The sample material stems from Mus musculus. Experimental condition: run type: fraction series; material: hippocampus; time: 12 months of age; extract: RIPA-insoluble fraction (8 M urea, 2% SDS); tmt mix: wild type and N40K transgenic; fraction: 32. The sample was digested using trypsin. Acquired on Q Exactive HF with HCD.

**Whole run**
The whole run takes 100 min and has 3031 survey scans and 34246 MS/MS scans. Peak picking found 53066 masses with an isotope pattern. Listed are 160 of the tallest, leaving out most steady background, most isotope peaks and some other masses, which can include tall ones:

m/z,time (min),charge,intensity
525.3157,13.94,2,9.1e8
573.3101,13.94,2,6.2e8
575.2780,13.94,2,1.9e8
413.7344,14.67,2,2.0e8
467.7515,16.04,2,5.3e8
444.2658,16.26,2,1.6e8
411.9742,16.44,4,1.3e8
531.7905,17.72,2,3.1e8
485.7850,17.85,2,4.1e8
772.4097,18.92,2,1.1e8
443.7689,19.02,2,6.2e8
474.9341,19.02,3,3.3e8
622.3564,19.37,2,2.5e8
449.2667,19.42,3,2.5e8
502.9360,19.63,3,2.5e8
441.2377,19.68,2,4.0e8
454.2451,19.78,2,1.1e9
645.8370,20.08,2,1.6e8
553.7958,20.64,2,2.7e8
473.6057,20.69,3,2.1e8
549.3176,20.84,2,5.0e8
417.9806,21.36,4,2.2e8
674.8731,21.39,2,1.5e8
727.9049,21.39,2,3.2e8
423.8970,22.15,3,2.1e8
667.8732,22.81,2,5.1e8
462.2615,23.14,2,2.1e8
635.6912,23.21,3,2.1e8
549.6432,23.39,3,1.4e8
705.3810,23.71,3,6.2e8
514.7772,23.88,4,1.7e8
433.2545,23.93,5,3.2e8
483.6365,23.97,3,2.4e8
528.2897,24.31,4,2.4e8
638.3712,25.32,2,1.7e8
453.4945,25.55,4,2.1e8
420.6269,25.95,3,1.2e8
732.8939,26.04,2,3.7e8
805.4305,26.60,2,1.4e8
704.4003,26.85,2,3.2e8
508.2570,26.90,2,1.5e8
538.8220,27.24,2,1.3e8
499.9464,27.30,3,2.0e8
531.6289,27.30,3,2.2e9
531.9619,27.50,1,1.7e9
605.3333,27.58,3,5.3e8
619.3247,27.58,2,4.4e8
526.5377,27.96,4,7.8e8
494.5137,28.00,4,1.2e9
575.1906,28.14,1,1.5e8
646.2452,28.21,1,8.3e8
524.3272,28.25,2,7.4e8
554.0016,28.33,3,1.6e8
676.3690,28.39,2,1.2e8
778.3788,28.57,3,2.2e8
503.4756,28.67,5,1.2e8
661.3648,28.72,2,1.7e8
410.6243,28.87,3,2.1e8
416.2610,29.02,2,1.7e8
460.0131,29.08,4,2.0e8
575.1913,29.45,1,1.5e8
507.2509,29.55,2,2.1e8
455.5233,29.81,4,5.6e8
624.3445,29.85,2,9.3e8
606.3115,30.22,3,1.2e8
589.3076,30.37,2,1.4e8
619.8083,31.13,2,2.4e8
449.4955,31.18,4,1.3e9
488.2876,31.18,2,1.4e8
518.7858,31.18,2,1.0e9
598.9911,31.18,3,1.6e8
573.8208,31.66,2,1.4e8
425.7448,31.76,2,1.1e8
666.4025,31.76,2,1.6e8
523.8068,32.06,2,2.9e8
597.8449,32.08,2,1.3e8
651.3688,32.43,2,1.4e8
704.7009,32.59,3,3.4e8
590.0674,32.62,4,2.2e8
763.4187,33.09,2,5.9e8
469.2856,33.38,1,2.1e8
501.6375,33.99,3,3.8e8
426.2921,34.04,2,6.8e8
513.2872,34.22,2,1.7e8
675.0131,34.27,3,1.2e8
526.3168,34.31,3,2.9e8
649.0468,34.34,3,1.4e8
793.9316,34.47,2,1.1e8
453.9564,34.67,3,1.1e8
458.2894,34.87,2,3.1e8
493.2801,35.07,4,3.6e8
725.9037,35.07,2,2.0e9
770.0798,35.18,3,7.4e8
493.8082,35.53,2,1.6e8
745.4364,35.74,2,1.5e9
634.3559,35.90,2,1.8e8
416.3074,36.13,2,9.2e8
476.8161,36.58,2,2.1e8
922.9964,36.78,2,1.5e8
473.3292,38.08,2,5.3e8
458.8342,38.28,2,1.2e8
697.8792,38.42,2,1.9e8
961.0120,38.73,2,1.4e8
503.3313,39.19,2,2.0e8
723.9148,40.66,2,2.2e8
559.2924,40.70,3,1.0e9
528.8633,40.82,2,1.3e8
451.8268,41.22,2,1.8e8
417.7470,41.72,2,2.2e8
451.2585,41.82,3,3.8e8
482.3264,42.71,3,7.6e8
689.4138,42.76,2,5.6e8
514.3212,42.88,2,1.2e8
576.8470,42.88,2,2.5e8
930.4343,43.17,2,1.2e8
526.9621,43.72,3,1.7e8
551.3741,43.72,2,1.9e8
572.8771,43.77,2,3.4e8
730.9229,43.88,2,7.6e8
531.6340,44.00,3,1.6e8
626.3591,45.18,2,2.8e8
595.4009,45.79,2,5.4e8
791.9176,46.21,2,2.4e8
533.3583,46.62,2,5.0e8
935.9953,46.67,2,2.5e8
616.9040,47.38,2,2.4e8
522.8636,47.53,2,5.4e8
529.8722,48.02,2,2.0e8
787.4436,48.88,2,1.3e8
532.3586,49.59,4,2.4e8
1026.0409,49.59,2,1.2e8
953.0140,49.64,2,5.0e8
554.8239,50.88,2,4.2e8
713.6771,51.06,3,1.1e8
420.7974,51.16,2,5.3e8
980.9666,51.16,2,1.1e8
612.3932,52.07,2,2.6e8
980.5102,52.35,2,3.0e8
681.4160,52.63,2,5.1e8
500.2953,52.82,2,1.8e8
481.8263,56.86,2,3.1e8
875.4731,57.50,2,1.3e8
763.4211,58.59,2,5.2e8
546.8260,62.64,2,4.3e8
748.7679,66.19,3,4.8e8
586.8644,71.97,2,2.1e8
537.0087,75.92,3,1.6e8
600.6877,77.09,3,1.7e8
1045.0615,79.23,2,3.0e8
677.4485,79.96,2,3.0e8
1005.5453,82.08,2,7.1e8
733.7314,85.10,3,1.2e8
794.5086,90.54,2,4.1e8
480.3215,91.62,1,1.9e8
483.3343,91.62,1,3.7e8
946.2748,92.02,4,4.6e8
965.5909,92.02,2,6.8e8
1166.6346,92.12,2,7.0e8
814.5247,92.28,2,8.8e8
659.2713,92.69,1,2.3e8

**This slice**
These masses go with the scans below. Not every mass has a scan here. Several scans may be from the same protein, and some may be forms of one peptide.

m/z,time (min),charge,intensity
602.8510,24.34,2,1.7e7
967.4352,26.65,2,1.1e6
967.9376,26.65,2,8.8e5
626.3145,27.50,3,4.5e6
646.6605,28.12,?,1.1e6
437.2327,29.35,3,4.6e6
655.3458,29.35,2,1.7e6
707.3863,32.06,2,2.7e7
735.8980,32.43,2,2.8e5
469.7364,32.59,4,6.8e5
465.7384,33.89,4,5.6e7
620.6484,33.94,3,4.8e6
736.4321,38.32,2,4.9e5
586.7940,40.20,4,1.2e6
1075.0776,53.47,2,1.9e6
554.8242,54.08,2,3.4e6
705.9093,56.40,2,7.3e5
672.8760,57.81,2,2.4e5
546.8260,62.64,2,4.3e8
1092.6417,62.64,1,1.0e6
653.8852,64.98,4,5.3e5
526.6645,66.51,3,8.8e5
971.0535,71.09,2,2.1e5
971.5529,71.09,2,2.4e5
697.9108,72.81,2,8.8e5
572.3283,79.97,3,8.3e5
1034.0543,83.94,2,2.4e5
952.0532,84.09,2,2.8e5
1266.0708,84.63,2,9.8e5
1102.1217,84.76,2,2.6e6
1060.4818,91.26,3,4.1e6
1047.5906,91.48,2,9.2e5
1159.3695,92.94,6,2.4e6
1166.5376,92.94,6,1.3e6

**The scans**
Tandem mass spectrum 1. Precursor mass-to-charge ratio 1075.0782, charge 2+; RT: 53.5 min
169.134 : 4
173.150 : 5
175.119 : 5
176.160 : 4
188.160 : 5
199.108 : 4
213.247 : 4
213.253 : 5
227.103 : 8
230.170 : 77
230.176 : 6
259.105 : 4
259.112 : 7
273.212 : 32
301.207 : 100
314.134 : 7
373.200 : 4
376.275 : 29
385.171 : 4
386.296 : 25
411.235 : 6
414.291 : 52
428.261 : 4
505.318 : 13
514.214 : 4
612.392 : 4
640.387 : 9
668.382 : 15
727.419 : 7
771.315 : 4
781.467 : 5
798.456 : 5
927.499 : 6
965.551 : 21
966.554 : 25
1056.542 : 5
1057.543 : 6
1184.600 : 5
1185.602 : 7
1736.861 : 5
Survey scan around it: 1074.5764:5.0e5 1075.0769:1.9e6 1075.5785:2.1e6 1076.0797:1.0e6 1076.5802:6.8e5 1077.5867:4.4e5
Proposed peptide: [TMT6plex]-ALPESAEEQPSLYEK[TMT6plex] - firm, 99%
Annotated peaks:
199.108 int PE-28
227.103 int PE
230.170 intact tag
273.212 a1
301.207 b1
314.134 int PES
376.275 y1
385.171 int PESA
386.296 a2
414.291 b2
505.318 y2
514.214 int PESAE
612.392 a4
640.387 b4
668.382 y3
727.419 b5
781.467 y4
798.456 b6
927.499 b7
965.551 y6
966.554 y6 M+1
1056.542 b8
1057.543 b8 M+1
1184.600 b9
1185.602 b9 M+1

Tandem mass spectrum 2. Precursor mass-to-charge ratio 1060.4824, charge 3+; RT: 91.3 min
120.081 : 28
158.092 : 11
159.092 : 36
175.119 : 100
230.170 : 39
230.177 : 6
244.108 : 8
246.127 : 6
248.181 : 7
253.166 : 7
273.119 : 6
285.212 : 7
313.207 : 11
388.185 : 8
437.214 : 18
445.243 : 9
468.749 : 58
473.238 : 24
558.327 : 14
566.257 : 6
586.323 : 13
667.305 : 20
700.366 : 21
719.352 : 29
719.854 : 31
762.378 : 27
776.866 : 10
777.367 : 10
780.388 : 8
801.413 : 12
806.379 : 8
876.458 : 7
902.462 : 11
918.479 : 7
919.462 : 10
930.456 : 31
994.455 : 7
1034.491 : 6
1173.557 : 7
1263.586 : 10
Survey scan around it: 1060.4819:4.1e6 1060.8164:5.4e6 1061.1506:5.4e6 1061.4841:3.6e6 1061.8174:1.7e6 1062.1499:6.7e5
Proposed peptide: [TMT6plex]-M[Oxidation]C[Carbamidomethyl]INTEWGAFGDDGSLEDIRTEFDR - good, 90%
Annotated peaks:
120.081 immonium F
158.092 y1-17
159.092 immonium W
175.119 y1
230.170 intact tag
244.108 int WG
273.119 y2-17
437.214 y3
468.749 y7^2+
473.238 b2-64
566.257 y4
586.323 b3-64
667.305 y5
700.366 b4-64
719.352 y12^2+
719.854 y12^2+ M+1
776.866 y13^2+
777.367 y13^2+ M+1
801.413 b5-64
806.379 y6-17
918.479 y7-18
919.462 y7-17
930.456 b6-64
994.455 b6
1034.491 y8-17
1173.557 b8-64

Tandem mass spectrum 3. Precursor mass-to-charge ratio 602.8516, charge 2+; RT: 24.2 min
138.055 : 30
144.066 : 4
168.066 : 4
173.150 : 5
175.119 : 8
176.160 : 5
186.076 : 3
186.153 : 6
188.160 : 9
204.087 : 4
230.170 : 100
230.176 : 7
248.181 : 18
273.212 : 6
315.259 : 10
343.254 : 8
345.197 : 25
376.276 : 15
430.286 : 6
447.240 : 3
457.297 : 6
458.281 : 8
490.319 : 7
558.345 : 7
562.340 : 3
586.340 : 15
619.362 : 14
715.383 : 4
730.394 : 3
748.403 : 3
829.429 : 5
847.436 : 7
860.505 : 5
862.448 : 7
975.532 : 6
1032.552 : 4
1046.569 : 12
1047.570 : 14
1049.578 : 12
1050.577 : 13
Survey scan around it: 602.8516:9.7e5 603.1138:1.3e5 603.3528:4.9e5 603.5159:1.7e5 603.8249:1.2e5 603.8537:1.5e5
Proposed peptide: [TMT6plex]-DLQGGEK[TMT6plex] - firm, 98%
Annotated peaks:
230.170 intact tag
345.197 b1
376.276 y1
430.286 a2
458.281 b2
558.345 a3
562.340 y3
586.340 b3
619.362 y4
730.394 y5-17
829.429 b6
860.505 y6

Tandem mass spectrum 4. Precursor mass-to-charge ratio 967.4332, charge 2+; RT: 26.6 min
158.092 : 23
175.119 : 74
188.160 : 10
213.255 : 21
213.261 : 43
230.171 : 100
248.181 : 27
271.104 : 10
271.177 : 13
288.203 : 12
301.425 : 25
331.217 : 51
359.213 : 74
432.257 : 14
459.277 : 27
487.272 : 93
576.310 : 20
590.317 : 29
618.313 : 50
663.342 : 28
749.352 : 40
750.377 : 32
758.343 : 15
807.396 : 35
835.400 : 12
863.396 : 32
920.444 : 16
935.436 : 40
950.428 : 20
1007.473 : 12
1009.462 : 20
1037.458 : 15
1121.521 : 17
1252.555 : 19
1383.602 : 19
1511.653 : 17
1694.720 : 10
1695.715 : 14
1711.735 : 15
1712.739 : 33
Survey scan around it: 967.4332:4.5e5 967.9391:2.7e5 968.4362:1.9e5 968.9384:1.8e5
Proposed peptide: [TMT6plex]-EQMMNSSM[Oxidation]SSGSGSLR - firm, 99%
Annotated peaks:
158.092 y1-17
175.119 y1
230.171 intact tag
271.177 y2-17
288.203 y2
331.217 a1
359.213 b1
432.257 y4
459.277 a2
487.272 b2
576.310 y6
590.317 a3
618.313 b3
663.342 y7
749.352 b4
750.377 y8
835.400 a5
863.396 b5
920.444 y10-64
935.436 prec-64^2+
950.428 b6
1007.473 y11-64
1009.462 a7
1037.458 b7
1121.521 y12-64
1252.555 y13-64
1383.602 y14-64
1511.653 y15-64

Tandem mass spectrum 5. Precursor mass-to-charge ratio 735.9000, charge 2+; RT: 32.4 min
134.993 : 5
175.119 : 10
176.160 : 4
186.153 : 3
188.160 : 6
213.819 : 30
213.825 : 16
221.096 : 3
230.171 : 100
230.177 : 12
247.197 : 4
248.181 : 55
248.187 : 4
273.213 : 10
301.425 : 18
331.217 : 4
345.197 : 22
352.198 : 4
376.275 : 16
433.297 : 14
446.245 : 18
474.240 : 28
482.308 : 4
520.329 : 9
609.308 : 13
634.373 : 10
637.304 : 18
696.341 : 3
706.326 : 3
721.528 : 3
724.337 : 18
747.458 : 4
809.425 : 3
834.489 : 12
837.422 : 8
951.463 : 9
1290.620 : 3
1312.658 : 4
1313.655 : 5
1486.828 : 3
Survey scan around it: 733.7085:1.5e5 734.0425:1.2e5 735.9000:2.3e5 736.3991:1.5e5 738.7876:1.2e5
Proposed peptide: [TMT6plex]-DEYSLNSGK[TMT6plex] - firm, 99%
Annotated peaks:
230.171 intact tag
345.197 b1
376.275 y1
433.297 y2
446.245 a2
474.240 b2
520.329 y3
609.308 a3
634.373 y4
637.304 b3
696.341 a4
706.326 b4-18
724.337 b4
747.458 y5
809.425 a5
834.489 y6
837.422 b5
951.463 b6

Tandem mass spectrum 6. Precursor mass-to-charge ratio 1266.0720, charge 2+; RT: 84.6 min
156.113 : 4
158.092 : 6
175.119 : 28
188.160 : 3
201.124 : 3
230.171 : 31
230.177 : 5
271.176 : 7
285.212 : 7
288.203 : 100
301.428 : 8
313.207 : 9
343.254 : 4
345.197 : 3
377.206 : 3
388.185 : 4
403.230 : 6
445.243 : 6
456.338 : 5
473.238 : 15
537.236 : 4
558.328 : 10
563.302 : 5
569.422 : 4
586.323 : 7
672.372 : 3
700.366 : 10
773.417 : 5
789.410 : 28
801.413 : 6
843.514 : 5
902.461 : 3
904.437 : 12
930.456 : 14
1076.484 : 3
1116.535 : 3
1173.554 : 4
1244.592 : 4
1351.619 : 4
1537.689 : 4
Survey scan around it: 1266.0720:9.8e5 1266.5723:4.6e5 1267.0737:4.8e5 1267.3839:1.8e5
Proposed peptide: [TMT6plex]-M[Oxidation]C[Carbamidomethyl]INTEWGAFGDDGSLEDIR - firm, 99%
Annotated peaks:
158.092 y1-17
175.119 y1
201.124 int SL
230.171 intact tag
271.176 y2-17
288.203 y2
377.206 b1
403.230 y3
473.238 b2-64
537.236 b2
586.323 b3-64
700.366 b4-64
789.410 y7
801.413 b5-64
904.437 y8
930.456 b6-64
1076.484 y10
1116.535 b7-64
1173.554 b8-64
1244.592 b9-64
1351.619 y13
1537.689 y14

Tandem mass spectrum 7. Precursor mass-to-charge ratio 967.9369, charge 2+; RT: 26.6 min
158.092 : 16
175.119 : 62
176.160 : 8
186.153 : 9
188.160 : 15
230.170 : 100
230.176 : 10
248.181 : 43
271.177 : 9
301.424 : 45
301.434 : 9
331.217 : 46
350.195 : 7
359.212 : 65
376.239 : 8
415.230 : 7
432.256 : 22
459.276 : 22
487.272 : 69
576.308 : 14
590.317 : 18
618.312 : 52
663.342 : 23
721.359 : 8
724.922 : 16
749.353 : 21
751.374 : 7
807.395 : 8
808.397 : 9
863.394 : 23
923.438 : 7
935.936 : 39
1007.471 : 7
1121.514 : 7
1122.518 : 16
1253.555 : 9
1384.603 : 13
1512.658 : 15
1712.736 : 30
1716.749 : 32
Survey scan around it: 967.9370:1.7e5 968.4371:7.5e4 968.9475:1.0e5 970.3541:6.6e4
Proposed peptide: [TMT6plex]-EQMMNSSM[Oxidation]SSGSGSLR as its M+1 isotope - firm, 99%
Annotated peaks:
158.092 y1-17
175.119 y1
230.170 intact tag
271.177 y2-17
331.217 a1
359.212 b1
415.230 y4-17
432.256 y4
459.276 a2
487.272 b2
576.308 y6
590.317 a3
618.312 b3
663.342 y7
721.359 a4
749.353 b4
863.394 b5
1007.471 y11-64
1121.514 y12-64
1122.518 y12-64 M+1

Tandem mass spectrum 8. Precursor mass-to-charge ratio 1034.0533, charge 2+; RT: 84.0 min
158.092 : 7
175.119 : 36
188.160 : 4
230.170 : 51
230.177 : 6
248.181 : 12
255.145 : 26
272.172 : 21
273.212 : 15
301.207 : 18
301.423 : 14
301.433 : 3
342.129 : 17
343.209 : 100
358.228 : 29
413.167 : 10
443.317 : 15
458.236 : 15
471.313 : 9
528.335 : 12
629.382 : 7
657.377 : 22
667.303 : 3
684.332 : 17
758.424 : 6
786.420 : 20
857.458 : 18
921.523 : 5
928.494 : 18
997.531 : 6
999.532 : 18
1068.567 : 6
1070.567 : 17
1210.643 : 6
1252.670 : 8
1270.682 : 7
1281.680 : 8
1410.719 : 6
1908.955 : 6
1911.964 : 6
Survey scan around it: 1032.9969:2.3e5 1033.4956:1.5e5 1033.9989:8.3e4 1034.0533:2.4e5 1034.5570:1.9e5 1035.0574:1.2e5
Proposed peptide: [TMT6plex]-AGLGEEAAAALSIPEDAPR - firm, 99%
Annotated peaks:
158.092 y1-17
175.119 y1
230.170 intact tag
255.145 y2-17
272.172 y2
273.212 a1
301.207 b1
342.129 int PED
343.209 y3
358.228 b2
413.167 int PEDA
443.317 a3
458.236 y4
471.313 b3
528.335 b4
629.382 a5
657.377 b5
667.303 y6-17
684.332 y6
758.424 a6
786.420 b6
857.458 b7
928.494 b8
997.531 y9
999.532 b9
1068.567 y10
1070.567 b10
1210.643 y12
1252.670 b12-18
1270.682 b12
1281.680 y13
1410.719 y14

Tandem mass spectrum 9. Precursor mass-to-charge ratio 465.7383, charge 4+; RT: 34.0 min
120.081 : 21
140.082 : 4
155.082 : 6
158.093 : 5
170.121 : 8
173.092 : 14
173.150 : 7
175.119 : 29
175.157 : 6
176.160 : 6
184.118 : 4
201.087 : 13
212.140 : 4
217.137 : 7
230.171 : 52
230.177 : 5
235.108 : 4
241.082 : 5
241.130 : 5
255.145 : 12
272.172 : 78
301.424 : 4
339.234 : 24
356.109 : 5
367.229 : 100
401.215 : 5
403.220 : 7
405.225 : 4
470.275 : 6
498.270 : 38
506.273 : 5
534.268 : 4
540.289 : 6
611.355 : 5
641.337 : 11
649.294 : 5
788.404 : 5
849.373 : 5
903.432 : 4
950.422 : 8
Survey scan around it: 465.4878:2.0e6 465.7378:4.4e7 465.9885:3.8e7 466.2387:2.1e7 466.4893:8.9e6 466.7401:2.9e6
Proposed peptide: [TMT6plex]-HMLAEEDFTREPR - firm, 99%
Annotated peaks:
120.081 immonium F
158.093 y1-17
173.092 int AE-28
175.119 y1
184.118 b1^2+
201.087 int AE
230.171 intact tag
255.145 y2-17
272.172 y2
339.234 a1
367.229 b1
401.215 y3
403.220 y6^2+
405.225 int FTR
470.275 a2
498.270 b2
534.268 int FTRE
540.289 y4-17
611.355 b3
641.337 y5-17
788.404 y6-17
903.432 y7-17

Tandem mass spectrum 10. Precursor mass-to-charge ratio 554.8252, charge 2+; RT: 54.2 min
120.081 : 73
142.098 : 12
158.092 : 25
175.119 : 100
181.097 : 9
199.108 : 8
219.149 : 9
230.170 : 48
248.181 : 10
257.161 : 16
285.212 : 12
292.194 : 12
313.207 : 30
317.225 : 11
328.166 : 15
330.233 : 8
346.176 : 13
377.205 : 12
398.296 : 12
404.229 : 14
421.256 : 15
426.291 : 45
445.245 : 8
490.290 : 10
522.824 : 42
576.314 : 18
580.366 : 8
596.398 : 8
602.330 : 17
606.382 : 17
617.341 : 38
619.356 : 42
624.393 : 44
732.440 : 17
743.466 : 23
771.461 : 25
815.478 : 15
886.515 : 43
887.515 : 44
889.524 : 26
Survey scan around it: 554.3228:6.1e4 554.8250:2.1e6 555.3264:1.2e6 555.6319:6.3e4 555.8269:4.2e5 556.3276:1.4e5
Proposed peptide: [TMT6plex]-M[Oxidation]LPTFVR - firm, 99%
Annotated peaks:
120.081 immonium F
158.092 y1-17
175.119 y1
230.170 intact tag
257.161 y2-17
328.166 int PTF-18
346.176 int PTF
377.205 b1
404.229 y3-17
421.256 y3
426.291 b2-64
445.245 int PTFV
490.290 b2
522.824 prec-64^2+
602.330 y5-17
619.356 y5
624.393 b4-64
732.440 y6
771.461 b5-64

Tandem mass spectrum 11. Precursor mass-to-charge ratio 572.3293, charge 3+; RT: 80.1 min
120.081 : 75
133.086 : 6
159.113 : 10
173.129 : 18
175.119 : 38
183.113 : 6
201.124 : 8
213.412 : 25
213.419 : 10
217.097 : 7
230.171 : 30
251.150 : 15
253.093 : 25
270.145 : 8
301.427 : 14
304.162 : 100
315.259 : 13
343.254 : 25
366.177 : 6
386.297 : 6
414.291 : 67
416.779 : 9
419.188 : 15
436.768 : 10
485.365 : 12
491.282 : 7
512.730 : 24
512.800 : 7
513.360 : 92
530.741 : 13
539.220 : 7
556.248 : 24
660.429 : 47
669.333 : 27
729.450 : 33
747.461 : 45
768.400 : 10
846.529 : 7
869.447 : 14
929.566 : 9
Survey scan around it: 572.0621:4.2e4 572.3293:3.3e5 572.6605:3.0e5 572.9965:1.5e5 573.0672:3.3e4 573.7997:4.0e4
Proposed peptide: [TMT6plex]-IAVFSVTVLHDER - firm, 99%
Annotated peaks:
120.081 immonium F
173.129 int VT-28
175.119 y1
183.113 int VT-18
201.124 int VT
230.171 intact tag
251.150 int LH
253.093 int HD
304.162 y2
315.259 a1
343.254 b1
366.177 int LHD
386.297 a2
414.291 b2
419.188 y3
485.365 a3
513.360 b3
539.220 y4-17
556.248 y4
660.429 b4
669.333 y5
729.450 b5-18
747.461 b5
768.400 y6
846.529 b6
869.447 y7
929.566 b7-18

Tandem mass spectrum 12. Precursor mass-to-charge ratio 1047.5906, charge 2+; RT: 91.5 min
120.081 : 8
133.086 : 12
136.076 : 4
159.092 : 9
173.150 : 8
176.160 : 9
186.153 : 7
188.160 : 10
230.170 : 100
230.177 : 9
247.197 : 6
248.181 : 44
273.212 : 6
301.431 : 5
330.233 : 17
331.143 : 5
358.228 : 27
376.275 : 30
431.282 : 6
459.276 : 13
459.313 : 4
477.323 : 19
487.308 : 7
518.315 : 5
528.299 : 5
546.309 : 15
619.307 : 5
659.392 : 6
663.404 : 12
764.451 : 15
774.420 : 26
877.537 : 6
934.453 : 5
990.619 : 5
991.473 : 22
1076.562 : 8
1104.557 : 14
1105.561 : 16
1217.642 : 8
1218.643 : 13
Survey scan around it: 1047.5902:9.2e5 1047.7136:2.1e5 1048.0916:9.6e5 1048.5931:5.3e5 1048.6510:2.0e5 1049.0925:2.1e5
Proposed peptide: [TMT6plex]-QTSLDC[Carbamidomethyl]GILITWTK[TMT6plex] - firm, 99%
Annotated peaks:
159.092 immonium W
230.170 intact tag
330.233 a1
331.143 int C[Carbamidomethyl]GI
358.228 b1
376.275 y1
431.282 a2
459.276 b2
459.313 y2-18
477.323 y2
518.315 a3
528.299 b3-18
546.309 b3
659.392 b4
663.404 y3
764.451 y4
774.420 b5
877.537 y5
934.453 b6
990.619 y6
991.473 b7
1076.562 a8
1104.557 b8
1105.561 b8 M+1
1217.642 b9

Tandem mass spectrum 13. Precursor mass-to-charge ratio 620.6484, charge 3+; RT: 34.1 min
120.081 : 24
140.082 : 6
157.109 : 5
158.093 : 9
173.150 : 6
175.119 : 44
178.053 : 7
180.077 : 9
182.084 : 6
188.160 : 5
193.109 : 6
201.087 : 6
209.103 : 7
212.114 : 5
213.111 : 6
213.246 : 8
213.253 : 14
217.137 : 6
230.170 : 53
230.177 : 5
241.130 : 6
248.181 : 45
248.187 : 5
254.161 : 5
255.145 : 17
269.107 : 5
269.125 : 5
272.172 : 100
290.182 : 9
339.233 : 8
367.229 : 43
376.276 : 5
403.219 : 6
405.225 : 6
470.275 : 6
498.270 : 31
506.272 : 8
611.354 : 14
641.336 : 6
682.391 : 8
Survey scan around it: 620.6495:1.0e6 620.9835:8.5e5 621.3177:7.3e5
Same neutral mass as scan 9, at another charge and at about the same time. The peaks in common include that scan's b1, b2, b3, y1, y2 and y6^2+.
Proposed peptide: [TMT6plex]-HMLAEEDFTREPR - firm, 99%
Annotated peaks:
120.081 immonium F
157.109 y1-18
158.093 y1-17
175.119 y1
201.087 int AE
230.170 intact tag
254.161 y2-18
255.145 y2-17
272.172 y2
339.233 a1
367.229 b1
403.219 y6^2+
405.225 int FTR
470.275 a2
498.270 b2
611.354 b3
641.336 y5-17
682.391 b4

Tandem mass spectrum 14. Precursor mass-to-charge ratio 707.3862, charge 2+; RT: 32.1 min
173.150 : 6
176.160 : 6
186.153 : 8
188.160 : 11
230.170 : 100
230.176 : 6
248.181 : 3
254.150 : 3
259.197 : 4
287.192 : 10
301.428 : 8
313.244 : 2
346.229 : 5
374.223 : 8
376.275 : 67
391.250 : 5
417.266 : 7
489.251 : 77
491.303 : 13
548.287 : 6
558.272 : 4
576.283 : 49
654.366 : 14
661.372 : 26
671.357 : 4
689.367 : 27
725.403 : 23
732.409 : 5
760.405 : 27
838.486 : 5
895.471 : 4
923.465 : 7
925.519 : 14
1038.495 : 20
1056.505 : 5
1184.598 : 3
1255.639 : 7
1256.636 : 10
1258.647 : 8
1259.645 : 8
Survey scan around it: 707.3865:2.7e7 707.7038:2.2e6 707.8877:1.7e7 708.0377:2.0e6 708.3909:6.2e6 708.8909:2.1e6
Proposed peptide: [TMT6plex]-GSDSIAYDK[TMT6plex] - firm, 99%
Annotated peaks:
230.170 intact tag
259.197 a1
287.192 b1
346.229 a2
374.223 b2
376.275 y1
489.251 b3
491.303 y2
548.287 a4
558.272 b4-18
576.283 b4
654.366 y3
661.372 a5
671.357 b5-18
689.367 b5
725.403 y4
732.409 a6
760.405 b6
838.486 y5
895.471 a7
923.465 b7
925.519 y6
1038.495 b8

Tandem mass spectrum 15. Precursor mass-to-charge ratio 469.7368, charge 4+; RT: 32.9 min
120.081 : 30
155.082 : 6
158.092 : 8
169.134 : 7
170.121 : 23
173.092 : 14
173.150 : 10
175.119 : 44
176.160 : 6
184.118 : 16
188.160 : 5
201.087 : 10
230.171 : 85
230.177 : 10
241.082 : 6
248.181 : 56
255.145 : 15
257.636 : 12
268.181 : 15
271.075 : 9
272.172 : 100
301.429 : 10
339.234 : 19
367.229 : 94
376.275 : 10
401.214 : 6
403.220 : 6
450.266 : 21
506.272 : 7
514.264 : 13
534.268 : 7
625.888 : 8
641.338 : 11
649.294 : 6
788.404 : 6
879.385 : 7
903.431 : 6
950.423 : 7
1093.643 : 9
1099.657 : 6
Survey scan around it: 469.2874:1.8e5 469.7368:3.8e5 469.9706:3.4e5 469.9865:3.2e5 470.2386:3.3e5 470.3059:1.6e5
Relative to scan 9, this peptide measures about 15.99 Da heavier. Shared peaks include that scan's b1, b1^2+, y1, y2, y3 and y6^2+. Shifted by that mass: scan 9's b2 to 514.264.
Proposed peptide: [TMT6plex]-HM[Oxidation]LAEEDFTREPR - firm, 99%
Annotated peaks:
120.081 immonium F
158.092 y1-17
173.092 int AE-28
175.119 y1
184.118 b1^2+
201.087 int AE
230.171 intact tag
255.145 y2-17
257.636 b2^2+
272.172 y2
339.234 a1
367.229 b1
401.214 y3
403.220 y6^2+
450.266 b2-64
514.264 b2
534.268 int FTRE
641.338 y5-17
788.404 y6-17
903.431 y7-17

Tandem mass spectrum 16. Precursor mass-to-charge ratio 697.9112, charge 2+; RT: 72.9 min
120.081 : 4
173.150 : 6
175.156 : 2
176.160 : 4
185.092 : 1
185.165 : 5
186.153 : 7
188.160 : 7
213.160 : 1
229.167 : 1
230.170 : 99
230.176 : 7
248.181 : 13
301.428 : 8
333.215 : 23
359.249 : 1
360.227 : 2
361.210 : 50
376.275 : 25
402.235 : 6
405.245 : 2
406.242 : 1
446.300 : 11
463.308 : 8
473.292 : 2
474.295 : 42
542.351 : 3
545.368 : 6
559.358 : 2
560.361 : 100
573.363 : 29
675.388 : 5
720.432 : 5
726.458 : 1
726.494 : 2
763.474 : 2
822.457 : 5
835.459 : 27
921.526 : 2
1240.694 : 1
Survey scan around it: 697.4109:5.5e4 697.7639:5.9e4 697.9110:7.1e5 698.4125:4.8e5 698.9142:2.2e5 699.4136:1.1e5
Proposed peptide: [TMT6plex]-MLVFDPSK[TMT6plex] - firm, 99%
Annotated peaks:
120.081 immonium F
185.092 int PS
185.165 int LV-28
213.160 int LV
230.170 intact tag
333.215 a1
359.249 y1-17
360.227 int LVF
361.210 b1
376.275 y1
446.300 a2
463.308 y2
474.295 b2
542.351 y3-18
545.368 a3
560.361 y3
573.363 b3
675.388 y4
720.432 b4
822.457 y5
835.459 b5
921.526 y6

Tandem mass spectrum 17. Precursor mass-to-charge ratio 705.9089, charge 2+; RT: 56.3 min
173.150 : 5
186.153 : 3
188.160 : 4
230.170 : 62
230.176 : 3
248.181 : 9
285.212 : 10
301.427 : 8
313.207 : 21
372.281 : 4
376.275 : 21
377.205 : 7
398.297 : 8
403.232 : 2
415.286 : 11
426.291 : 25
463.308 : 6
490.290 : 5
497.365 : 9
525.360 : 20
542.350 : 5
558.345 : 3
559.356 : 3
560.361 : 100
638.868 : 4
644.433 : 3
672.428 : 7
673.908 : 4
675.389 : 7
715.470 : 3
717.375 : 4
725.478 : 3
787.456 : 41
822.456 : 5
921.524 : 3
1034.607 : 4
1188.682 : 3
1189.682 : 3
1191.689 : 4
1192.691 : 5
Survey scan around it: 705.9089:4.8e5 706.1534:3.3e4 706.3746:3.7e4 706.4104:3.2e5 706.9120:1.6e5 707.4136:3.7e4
Compared with scan 16, this peptide measures about 16.00 Da heavier. Recurring here: scan 16's y1, y2, y3, y4, y5 and y6. Shifted by that mass: scan 16's b1 to 377.205, b2 to 490.290.
Proposed peptide: [TMT6plex]-M[Oxidation]LVFDPSK[TMT6plex] - firm, 99%
Annotated peaks:
230.170 intact tag
376.275 y1
377.205 b1
426.291 b2-64
463.308 y2
490.290 b2
525.360 b3-64
542.350 y3-18
560.361 y3
672.428 b4-64
673.908 prec-64^2+
675.389 y4
787.456 b5-64
822.456 y5
921.524 y6
1034.607 y7

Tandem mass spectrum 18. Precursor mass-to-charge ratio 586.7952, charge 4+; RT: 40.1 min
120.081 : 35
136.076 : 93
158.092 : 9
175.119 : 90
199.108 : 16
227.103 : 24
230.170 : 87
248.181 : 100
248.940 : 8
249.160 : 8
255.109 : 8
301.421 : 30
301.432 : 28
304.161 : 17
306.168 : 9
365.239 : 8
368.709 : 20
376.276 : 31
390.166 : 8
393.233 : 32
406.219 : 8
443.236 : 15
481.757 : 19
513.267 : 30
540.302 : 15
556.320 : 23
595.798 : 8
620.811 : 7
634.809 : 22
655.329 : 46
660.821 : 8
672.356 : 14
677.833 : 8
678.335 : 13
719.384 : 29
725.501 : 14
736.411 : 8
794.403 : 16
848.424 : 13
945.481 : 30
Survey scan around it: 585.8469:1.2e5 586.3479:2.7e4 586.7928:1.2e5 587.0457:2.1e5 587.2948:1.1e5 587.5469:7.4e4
Proposed peptide: [TMT6plex]-YFDRVDENNPEYLRER - firm, 99%
Annotated peaks:
120.081 immonium F
136.076 immonium Y
158.092 y1-17
175.119 y1
199.108 int PE-28
227.103 int PE
230.170 intact tag
304.161 y2
365.239 a1
368.709 y5^2+
390.166 int PEY
393.233 b1
406.219 b4^2+
443.236 y3-17
481.757 y7^2+
513.267 b6^2+
540.302 b2
556.320 y4-17
595.798 y9^2+
634.809 b8^2+
655.329 b3
719.384 y5-17
736.411 y5
794.403 b4-17
848.424 y6-17
945.481 y7-17

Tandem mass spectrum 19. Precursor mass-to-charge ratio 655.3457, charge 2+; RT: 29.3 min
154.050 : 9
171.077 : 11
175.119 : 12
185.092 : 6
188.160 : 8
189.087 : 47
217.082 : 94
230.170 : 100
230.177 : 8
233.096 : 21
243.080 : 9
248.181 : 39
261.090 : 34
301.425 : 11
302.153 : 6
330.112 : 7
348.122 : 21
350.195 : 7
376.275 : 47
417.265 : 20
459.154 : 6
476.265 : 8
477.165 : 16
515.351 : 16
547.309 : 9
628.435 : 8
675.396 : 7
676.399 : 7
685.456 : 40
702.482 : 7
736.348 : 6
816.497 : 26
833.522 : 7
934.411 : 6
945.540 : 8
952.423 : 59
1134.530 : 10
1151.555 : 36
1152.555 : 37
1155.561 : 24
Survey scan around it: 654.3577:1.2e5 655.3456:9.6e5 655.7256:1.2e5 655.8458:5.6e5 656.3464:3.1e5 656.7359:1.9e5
Proposed peptide: SEMEMGLRK[TMT6plex] - firm, 99%
Annotated peaks:
189.087 a2
217.082 b2
230.170 intact tag
233.096 int EM-28
243.080 int EM-18
261.090 int EM
302.153 int MGL
330.112 b3-18
348.122 b3
376.275 y1
417.265 y5^2+
459.154 b4-18
477.165 b4
515.351 y2-17
547.309 y7^2+
628.435 y3-17
685.456 y4-17
702.482 y4
816.497 y5-17
833.522 y5
934.411 b8
945.540 y6-17

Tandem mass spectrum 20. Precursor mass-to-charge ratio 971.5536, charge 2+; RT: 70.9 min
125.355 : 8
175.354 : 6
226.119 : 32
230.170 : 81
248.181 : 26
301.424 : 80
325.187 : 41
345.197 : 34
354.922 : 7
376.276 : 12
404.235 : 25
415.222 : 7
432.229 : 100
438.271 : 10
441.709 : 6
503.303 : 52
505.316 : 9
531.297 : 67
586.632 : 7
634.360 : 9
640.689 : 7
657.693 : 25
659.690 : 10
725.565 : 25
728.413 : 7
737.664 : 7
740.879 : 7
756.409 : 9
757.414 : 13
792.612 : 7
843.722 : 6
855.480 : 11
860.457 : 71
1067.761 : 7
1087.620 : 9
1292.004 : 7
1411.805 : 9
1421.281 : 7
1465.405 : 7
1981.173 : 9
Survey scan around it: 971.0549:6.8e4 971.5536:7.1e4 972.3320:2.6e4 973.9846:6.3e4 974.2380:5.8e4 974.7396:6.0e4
Proposed peptide: [TMT6plex]-DSVPQVLLPEEEK[TMT6plex] as its M+1 isotope - firm, 99%
Annotated peaks:
226.119 int PQ
230.170 intact tag
325.187 int VPQ
345.197 b1
376.276 y1
404.235 a2
432.229 b2
438.271 int PQVL
503.303 a3
505.316 y2
531.297 b3
634.360 y3
728.413 a5
756.409 b5
757.414 b5 M+1
855.480 b6
860.457 y5

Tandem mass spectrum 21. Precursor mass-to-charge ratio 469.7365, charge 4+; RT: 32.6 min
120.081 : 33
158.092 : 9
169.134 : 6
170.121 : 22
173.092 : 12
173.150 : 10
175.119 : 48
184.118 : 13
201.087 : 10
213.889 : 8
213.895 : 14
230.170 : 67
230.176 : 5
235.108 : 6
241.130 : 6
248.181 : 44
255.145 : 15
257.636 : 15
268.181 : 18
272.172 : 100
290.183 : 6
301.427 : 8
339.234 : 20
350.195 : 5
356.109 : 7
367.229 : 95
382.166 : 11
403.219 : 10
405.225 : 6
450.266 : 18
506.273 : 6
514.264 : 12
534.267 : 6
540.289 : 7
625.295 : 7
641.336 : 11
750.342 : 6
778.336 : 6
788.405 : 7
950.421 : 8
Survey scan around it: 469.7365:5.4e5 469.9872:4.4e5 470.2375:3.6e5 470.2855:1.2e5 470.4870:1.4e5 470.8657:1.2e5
Same precursor as scan 15 and at about the same time. Shared peaks include that scan's b1, b1^2+, b2, b2^2+, y1, y2 and y6^2+.
Proposed peptide: [TMT6plex]-HM[Oxidation]LAEEDFTREPR - firm, 99%
Annotated peaks:
120.081 immonium F
158.092 y1-17
173.092 int AE-28
175.119 y1
184.118 b1^2+
201.087 int AE
230.170 intact tag
255.145 y2-17
257.636 b2^2+
272.172 y2
339.234 a1
367.229 b1
403.219 y6^2+
405.225 int FTR
450.266 b2-64
514.264 b2
534.267 int FTRE
540.289 y4-17
625.295 y10^2+
641.336 y5-17
788.405 y6-17

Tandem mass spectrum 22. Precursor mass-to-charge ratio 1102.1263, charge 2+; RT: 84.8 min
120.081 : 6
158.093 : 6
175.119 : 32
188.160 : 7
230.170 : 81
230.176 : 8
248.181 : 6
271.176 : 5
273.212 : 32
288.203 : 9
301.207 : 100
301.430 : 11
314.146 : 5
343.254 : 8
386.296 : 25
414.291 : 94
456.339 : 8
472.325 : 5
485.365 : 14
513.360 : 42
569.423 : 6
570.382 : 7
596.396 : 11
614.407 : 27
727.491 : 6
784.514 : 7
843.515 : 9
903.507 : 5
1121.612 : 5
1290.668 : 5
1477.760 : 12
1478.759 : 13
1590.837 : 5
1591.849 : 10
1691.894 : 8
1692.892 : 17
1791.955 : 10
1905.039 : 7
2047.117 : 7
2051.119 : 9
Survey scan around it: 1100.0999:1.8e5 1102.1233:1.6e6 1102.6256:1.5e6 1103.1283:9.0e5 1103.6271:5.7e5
Proposed peptide: [TMT6plex]-ALVTLGNNAAFSTNQAIIR - firm, 99%
Annotated peaks:
120.081 immonium F
158.093 y1-17
175.119 y1
230.170 intact tag
271.176 y2-17
273.212 a1
288.203 y2
301.207 b1
314.146 int NQA
386.296 a2
414.291 b2
472.325 y4
485.365 a3
513.360 b3
596.396 b4-18
614.407 b4
727.491 b5
784.514 b6

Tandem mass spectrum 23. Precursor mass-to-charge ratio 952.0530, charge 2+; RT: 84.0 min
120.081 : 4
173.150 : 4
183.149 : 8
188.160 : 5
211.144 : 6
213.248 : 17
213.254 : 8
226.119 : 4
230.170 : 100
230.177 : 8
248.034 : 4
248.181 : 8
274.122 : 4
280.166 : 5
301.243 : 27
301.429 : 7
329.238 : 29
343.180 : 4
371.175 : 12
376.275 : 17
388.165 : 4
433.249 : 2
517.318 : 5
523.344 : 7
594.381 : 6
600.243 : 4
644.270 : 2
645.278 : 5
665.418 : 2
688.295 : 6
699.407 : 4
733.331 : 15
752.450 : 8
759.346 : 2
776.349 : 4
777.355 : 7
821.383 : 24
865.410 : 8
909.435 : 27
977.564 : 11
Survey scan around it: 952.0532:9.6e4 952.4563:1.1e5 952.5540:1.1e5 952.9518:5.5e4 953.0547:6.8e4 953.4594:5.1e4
Proposed peptide: [TMT6plex]-VPLC[Carbamidomethyl]INPQSAAFK[TMT6plex] - firm, 99%
Annotated peaks:
120.081 immonium F
230.170 intact tag
301.243 a1
329.238 b1
371.175 int PLC[Carbamidomethyl]
376.275 y1
388.165 int C[Carbamidomethyl]IN
523.344 y2
594.381 y3
665.418 y4
699.407 b4
752.450 y5
977.564 y7

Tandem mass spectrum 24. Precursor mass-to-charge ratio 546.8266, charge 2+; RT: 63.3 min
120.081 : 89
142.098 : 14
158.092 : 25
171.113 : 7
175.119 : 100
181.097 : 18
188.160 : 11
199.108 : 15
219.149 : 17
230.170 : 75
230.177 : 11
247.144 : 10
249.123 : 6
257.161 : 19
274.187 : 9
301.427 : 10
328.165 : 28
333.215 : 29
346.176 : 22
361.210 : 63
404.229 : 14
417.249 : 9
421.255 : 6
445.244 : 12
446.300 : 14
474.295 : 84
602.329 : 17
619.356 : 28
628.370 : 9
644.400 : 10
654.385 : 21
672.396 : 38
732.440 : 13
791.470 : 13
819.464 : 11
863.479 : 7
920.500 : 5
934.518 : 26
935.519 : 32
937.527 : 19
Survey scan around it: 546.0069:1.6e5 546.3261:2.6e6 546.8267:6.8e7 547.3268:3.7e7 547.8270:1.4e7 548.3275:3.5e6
Against scan 10, this peptide measures about 16.00 Da lighter. Recurring here: scan 10's y1, y3, y5 and y6. Moved by the same mass: scan 10's b1 to 361.210, b2 to 474.295.
Proposed peptide: [TMT6plex]-MLPTFVR - firm, 98%
Annotated peaks:
120.081 immonium F
158.092 y1-17
171.113 int PT-28
175.119 y1
181.097 int PT-18
199.108 int PT
219.149 int FV-28
230.170 intact tag
247.144 int FV
249.123 int TF
257.161 y2-17
274.187 y2
328.165 int PTF-18
333.215 a1
346.176 int PTF
361.210 b1
404.229 y3-17
421.255 y3
445.244 int PTFV
446.300 a2
474.295 b2
602.329 y5-17
619.356 y5
644.400 a4
654.385 b4-18
672.396 b4
732.440 y6
791.470 a5
819.464 b5

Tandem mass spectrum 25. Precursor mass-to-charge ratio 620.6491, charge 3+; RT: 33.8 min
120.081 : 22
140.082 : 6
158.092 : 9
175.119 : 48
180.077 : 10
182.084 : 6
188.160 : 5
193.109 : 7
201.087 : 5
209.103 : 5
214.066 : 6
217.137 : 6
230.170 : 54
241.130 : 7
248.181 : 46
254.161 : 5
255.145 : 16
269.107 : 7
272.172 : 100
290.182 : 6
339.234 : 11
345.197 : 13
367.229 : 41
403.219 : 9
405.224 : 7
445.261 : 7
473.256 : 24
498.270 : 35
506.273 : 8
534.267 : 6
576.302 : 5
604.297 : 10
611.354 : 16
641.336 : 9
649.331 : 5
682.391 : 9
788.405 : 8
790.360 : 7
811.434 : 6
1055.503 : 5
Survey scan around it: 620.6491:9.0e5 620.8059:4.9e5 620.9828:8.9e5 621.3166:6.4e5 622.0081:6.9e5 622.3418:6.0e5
The same neutral mass as scan 9, in a different charge state and at about the same time. The peaks in common include scan 9's b1, b2, b3, y1, y2 and y6^2+.
Proposed peptide: [TMT6plex]-HMLAEEDFTREPR - firm, 99%
Annotated peaks:
120.081 immonium F
158.092 y1-17
175.119 y1
201.087 int AE
230.170 intact tag
254.161 y2-18
255.145 y2-17
272.172 y2
339.234 a1
367.229 b1
403.219 y6^2+
405.224 int FTR
498.270 b2
534.267 int FTRE
611.354 b3
641.336 y5-17
682.391 b4
788.405 y6-17
811.434 b5
1055.503 b7

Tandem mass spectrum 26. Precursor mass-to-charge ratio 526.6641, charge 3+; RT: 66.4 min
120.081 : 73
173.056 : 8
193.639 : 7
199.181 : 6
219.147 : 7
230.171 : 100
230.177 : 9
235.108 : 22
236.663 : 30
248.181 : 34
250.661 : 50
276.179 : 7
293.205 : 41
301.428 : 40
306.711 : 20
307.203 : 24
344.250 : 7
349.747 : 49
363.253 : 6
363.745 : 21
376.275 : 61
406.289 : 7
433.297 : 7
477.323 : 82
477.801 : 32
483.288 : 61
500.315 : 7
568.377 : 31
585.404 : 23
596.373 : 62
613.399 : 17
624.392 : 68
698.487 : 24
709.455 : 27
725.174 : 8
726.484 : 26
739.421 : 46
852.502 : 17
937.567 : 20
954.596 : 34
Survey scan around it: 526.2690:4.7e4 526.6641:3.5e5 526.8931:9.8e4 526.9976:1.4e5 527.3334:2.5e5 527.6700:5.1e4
Proposed peptide: [TMT6plex]-RNILIDFTK[TMT6plex] - firm, 99%
Annotated peaks:
120.081 immonium F
193.639 b1^2+
230.171 intact tag
250.661 b2^2+
307.203 b3^2+
363.745 b4^2+
376.275 y1
477.323 y2
477.801 b6^2+
500.315 b2
585.404 a3
596.373 b3-17
613.399 b3
624.392 y3
698.487 a4
709.455 b4-17
726.484 b4
739.421 y4
852.502 y5
937.567 b6-17
954.596 b6

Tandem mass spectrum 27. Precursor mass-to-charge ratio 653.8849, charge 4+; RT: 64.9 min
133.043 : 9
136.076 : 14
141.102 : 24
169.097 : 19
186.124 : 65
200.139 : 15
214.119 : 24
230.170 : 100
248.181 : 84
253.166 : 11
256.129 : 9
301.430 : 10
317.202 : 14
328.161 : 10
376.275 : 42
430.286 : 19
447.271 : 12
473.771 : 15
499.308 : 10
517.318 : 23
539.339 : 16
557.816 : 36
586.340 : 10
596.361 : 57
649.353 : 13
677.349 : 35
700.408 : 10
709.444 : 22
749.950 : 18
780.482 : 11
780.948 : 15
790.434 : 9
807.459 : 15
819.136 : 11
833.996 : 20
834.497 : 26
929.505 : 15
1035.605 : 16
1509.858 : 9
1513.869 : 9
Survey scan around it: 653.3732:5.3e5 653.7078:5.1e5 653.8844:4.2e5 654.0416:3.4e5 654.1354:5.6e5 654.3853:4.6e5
Proposed peptide: [TMT6plex]-SLSC[Carbamidomethyl]LRPAPPLRPSAALGYK[TMT6plex] - firm, 99%
Annotated peaks:
133.043 immonium C(cam)
136.076 immonium Y
141.102 int PA-28
169.097 int PA
230.170 intact tag
256.129 int PSA
317.202 b1
376.275 y1
430.286 b2
473.771 b6^2+
499.308 b3-18
517.318 b3
539.339 y2
557.816 b8^2+
596.361 y3
649.353 a4
677.349 b4
709.444 y4
749.950 y12^2+
780.482 y5
780.948 b12-17^2+
790.434 b5
833.996 y14^2+
834.497 y6-17
929.505 b6-17
1035.605 y8

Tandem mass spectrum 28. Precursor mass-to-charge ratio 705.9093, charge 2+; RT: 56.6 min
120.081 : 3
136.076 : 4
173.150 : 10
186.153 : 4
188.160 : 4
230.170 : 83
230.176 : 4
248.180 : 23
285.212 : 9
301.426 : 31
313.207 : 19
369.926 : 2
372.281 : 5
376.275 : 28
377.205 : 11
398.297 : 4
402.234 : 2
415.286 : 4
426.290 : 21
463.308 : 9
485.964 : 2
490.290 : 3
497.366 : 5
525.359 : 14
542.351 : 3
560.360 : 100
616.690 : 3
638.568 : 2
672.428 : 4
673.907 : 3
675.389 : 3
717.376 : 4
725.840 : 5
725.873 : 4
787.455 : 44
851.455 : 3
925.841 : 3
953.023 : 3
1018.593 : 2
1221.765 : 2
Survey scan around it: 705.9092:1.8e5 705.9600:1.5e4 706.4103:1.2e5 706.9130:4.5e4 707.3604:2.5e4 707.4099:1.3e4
Same precursor as scan 17 and at about the same time. Recurring here: scan 17's b1, b2, y1, y2, y3 and y4.
Proposed peptide: [TMT6plex]-M[Oxidation]LVFDPSK[TMT6plex] - firm, 99%
Annotated peaks:
120.081 immonium F
230.170 intact tag
376.275 y1
377.205 b1
426.290 b2-64
463.308 y2
490.290 b2
525.359 b3-64
542.351 y3-18
560.360 y3
672.428 b4-64
673.907 prec-64^2+
675.389 y4
787.455 b5-64
851.455 b5

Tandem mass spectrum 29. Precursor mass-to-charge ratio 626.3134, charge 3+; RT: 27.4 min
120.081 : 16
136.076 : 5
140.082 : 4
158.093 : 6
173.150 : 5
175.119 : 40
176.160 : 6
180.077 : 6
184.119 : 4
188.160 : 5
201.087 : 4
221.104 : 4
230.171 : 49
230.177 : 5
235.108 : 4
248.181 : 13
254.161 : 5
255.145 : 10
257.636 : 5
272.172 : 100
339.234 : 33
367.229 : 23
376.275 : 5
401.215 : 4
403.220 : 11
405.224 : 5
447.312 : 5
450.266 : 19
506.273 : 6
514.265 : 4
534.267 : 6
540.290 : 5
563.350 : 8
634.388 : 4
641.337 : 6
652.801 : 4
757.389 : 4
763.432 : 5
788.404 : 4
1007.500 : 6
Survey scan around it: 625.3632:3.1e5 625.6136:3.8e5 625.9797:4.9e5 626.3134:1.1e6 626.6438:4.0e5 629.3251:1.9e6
Proposed peptide: [TMT6plex]-HM[Oxidation]LAEEDFTREPR as its M+1 isotope - firm, 99%
Annotated peaks:
120.081 immonium F
158.093 y1-17
175.119 y1
184.119 b1^2+
201.087 int AE
230.171 intact tag
254.161 y2-18
255.145 y2-17
257.636 b2^2+
272.172 y2
339.234 a1
367.229 b1
401.215 y3
403.220 y6^2+
405.224 int FTR
450.266 b2-64
514.265 b2
534.267 int FTRE
540.290 y4-17
563.350 b3-64
634.388 b4-64
641.337 y5-17
763.432 b5-64
788.404 y6-17
1007.500 b7-64

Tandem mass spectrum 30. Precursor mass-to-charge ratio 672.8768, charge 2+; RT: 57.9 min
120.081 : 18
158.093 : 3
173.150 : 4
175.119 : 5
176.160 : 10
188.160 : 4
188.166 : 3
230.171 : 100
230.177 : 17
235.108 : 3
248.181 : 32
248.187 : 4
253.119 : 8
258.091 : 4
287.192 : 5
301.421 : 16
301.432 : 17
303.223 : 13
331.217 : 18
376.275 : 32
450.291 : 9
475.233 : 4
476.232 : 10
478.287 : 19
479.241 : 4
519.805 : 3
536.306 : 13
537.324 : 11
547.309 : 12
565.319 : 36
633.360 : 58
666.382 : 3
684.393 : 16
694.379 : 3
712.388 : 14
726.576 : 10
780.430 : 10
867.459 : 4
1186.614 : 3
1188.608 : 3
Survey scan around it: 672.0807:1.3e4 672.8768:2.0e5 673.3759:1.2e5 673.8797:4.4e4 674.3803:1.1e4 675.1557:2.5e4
Proposed peptide: [TMT6plex]-TFSFPC[Carbamidomethyl]K[TMT6plex] - firm, 99%
Annotated peaks:
120.081 immonium F
230.171 intact tag
235.108 int FS
258.091 int PC[Carbamidomethyl]
303.223 a1
331.217 b1
376.275 y1
450.291 a2
478.287 b2
536.306 y2
537.324 a3
547.309 b3-18
565.319 b3
633.360 y3
684.393 a4
694.379 b4-18
712.388 b4
780.430 y4
867.459 y5

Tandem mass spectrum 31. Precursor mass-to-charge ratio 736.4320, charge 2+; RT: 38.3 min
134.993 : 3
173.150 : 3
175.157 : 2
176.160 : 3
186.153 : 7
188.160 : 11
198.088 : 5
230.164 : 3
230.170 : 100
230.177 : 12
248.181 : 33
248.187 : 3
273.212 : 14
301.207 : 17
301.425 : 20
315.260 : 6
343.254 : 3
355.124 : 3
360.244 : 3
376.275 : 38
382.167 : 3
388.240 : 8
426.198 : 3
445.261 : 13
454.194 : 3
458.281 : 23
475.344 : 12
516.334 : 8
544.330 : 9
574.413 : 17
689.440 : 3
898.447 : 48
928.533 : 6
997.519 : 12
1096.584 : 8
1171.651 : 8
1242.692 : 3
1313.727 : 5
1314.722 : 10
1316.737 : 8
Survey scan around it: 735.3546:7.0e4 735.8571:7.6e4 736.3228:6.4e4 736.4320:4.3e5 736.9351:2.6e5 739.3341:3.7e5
Proposed peptide: [TMT6plex]-ASGVE[Dehydrated]GADVVK[TMT6plex] - fair, 70%; alternatively [TMT6plex]-ASGVEGAD[Dehydrated]VVK[TMT6plex] - speculative, 20%
Same sequence; the site is what is uncertain.
Annotated peaks (first sequence):
230.170 intact tag
273.212 a1
301.207 b1
355.124 int E[Dehydrated]GAD
360.244 a2
376.275 y1
388.240 b2
445.261 b3
475.344 y2
516.334 a4
544.330 b4
574.413 y3
689.440 y4
898.447 b8
928.533 y7
997.519 b9
1096.584 b10
1171.651 y10

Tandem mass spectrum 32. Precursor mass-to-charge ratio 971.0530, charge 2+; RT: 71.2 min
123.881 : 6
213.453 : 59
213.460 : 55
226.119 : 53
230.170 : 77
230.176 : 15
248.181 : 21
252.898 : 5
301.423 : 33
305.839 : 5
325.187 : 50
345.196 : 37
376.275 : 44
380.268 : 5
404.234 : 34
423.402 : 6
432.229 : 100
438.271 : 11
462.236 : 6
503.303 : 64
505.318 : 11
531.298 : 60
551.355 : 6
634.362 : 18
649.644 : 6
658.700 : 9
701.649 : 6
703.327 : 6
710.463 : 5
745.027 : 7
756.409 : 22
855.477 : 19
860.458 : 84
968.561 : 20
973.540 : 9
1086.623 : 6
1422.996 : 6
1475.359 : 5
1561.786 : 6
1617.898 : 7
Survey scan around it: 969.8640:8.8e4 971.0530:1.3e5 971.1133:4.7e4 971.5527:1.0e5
Proposed peptide: [TMT6plex]-DSVPQVLLPEEEK[TMT6plex] - firm, 99%
Annotated peaks:
226.119 int PQ
230.170 intact tag
325.187 int VPQ
345.196 b1
376.275 y1
404.234 a2
432.229 b2
438.271 int PQVL
503.303 a3
505.318 y2
531.298 b3
551.355 int PQVLL
634.362 y3
756.409 b5
855.477 b6
860.458 y5
968.561 b7
973.540 y6
1086.623 y7

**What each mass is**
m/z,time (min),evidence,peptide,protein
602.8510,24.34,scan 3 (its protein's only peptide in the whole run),[TMT6plex]-DLQGGEK[TMT6plex],Syt2 (rests on one peptide)
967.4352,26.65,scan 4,[TMT6plex]-EQMMNSSM[Oxidation]SSGSGSLR,Dlg3
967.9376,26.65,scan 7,[TMT6plex]-EQMMNSSM[Oxidation]SSGSGSLR as its M+1 isotope,Dlg3
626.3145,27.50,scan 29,[TMT6plex]-HM[Oxidation]LAEEDFTREPR as its M+1 isotope,Dlg3
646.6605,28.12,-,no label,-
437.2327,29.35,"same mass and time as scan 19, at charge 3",SEMEMGLRK[TMT6plex],Hk1
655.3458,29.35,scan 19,SEMEMGLRK[TMT6plex],Hk1
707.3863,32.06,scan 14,[TMT6plex]-GSDSIAYDK[TMT6plex],Add1
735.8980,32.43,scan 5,[TMT6plex]-DEYSLNSGK[TMT6plex],Hk1
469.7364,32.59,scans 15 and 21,[TMT6plex]-HM[Oxidation]LAEEDFTREPR,Dlg3
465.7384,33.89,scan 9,[TMT6plex]-HMLAEEDFTREPR,Dlg3
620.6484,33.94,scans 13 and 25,[TMT6plex]-HMLAEEDFTREPR,Dlg3
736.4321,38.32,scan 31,[TMT6plex]-ASGVE[Dehydrated]GADVVK[TMT6plex] (site uncertain),Hk1
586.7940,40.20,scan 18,[TMT6plex]-YFDRVDENNPEYLRER,Add1
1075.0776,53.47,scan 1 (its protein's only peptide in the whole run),[TMT6plex]-ALPESAEEQPSLYEK[TMT6plex],Tmem35a (rests on one peptide)
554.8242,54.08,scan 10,[TMT6plex]-M[Oxidation]LPTFVR,Hk1 (or a close relative)
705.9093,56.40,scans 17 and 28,[TMT6plex]-M[Oxidation]LVFDPSK[TMT6plex],Nlk
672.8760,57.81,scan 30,[TMT6plex]-TFSFPC[Carbamidomethyl]K[TMT6plex],Hk1 (or a close relative)
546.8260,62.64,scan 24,[TMT6plex]-MLPTFVR,Hk1 (or a close relative)
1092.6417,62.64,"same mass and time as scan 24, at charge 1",[TMT6plex]-MLPTFVR,Hk1 (or a close relative)
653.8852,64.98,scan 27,[TMT6plex]-SLSC[Carbamidomethyl]LRPAPPLRPSAALGYK[TMT6plex],Arhgef6
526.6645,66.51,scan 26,[TMT6plex]-RNILIDFTK[TMT6plex],Hk1 (or a close relative)
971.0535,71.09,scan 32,[TMT6plex]-DSVPQVLLPEEEK[TMT6plex],Arhgef6
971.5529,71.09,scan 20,[TMT6plex]-DSVPQVLLPEEEK[TMT6plex] as its M+1 isotope,Arhgef6
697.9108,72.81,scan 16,[TMT6plex]-MLVFDPSK[TMT6plex],Nlk
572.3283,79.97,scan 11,[TMT6plex]-IAVFSVTVLHDER,Dip2c
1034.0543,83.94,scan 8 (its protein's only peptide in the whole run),[TMT6plex]-AGLGEEAAAALSIPEDAPR,Ptprs (rests on one peptide)
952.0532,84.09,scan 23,[TMT6plex]-VPLC[Carbamidomethyl]INPQSAAFK[TMT6plex],Nlk
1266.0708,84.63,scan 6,[TMT6plex]-M[Oxidation]C[Carbamidomethyl]INTEWGAFGDDGSLEDIR,Hk1
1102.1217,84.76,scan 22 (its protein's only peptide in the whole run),[TMT6plex]-ALVTLGNNAAFSTNQAIIR,Armc10 (rests on one peptide)
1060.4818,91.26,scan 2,[TMT6plex]-M[Oxidation]C[Carbamidomethyl]INTEWGAFGDDGSLEDIRTEFDR,Hk1
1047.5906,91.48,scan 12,[TMT6plex]-QTSLDC[Carbamidomethyl]GILITWTK[TMT6plex],Hk1
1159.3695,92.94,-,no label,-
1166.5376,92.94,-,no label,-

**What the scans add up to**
- Scans 2, 5, 6, 10, 12, 19, 24, 26, 30 and 31: 9 peptides of Hexokinase-1 (Hk1, P17710). These scans cover residues 119-125, 233-243, 311-335, 549-557, 657-677, 786-794 and 811-819 of its 974 residues. 3 of the peptides could also come from a close relative.
- Scans 4, 7, 9, 13, 15, 21, 25 and 29: 2 peptides of Disks large homolog 3 (Dlg3, P70175). These scans cover residues 391-403 and 500-515 of its 849 residues.
- Scans 14 and 18: 2 peptides of Alpha-adducin (Add1, Q9QYC0). These scans cover residues 24-39 and 132-140 of its 735 residues.
- Scans 16, 17, 23 and 28: 2 peptides of Serine/threonine-protein kinase NLK (Nlk, O54949). These scans cover residues 407-414 and 494-506 of its 527 residues.
- Scans 20, 27 and 32: 2 peptides of Rho guanine nucleotide exchange factor 6 (Arhgef6, Q8K4I3). These scans cover residues 589-608 and 678-690 of its 771 residues.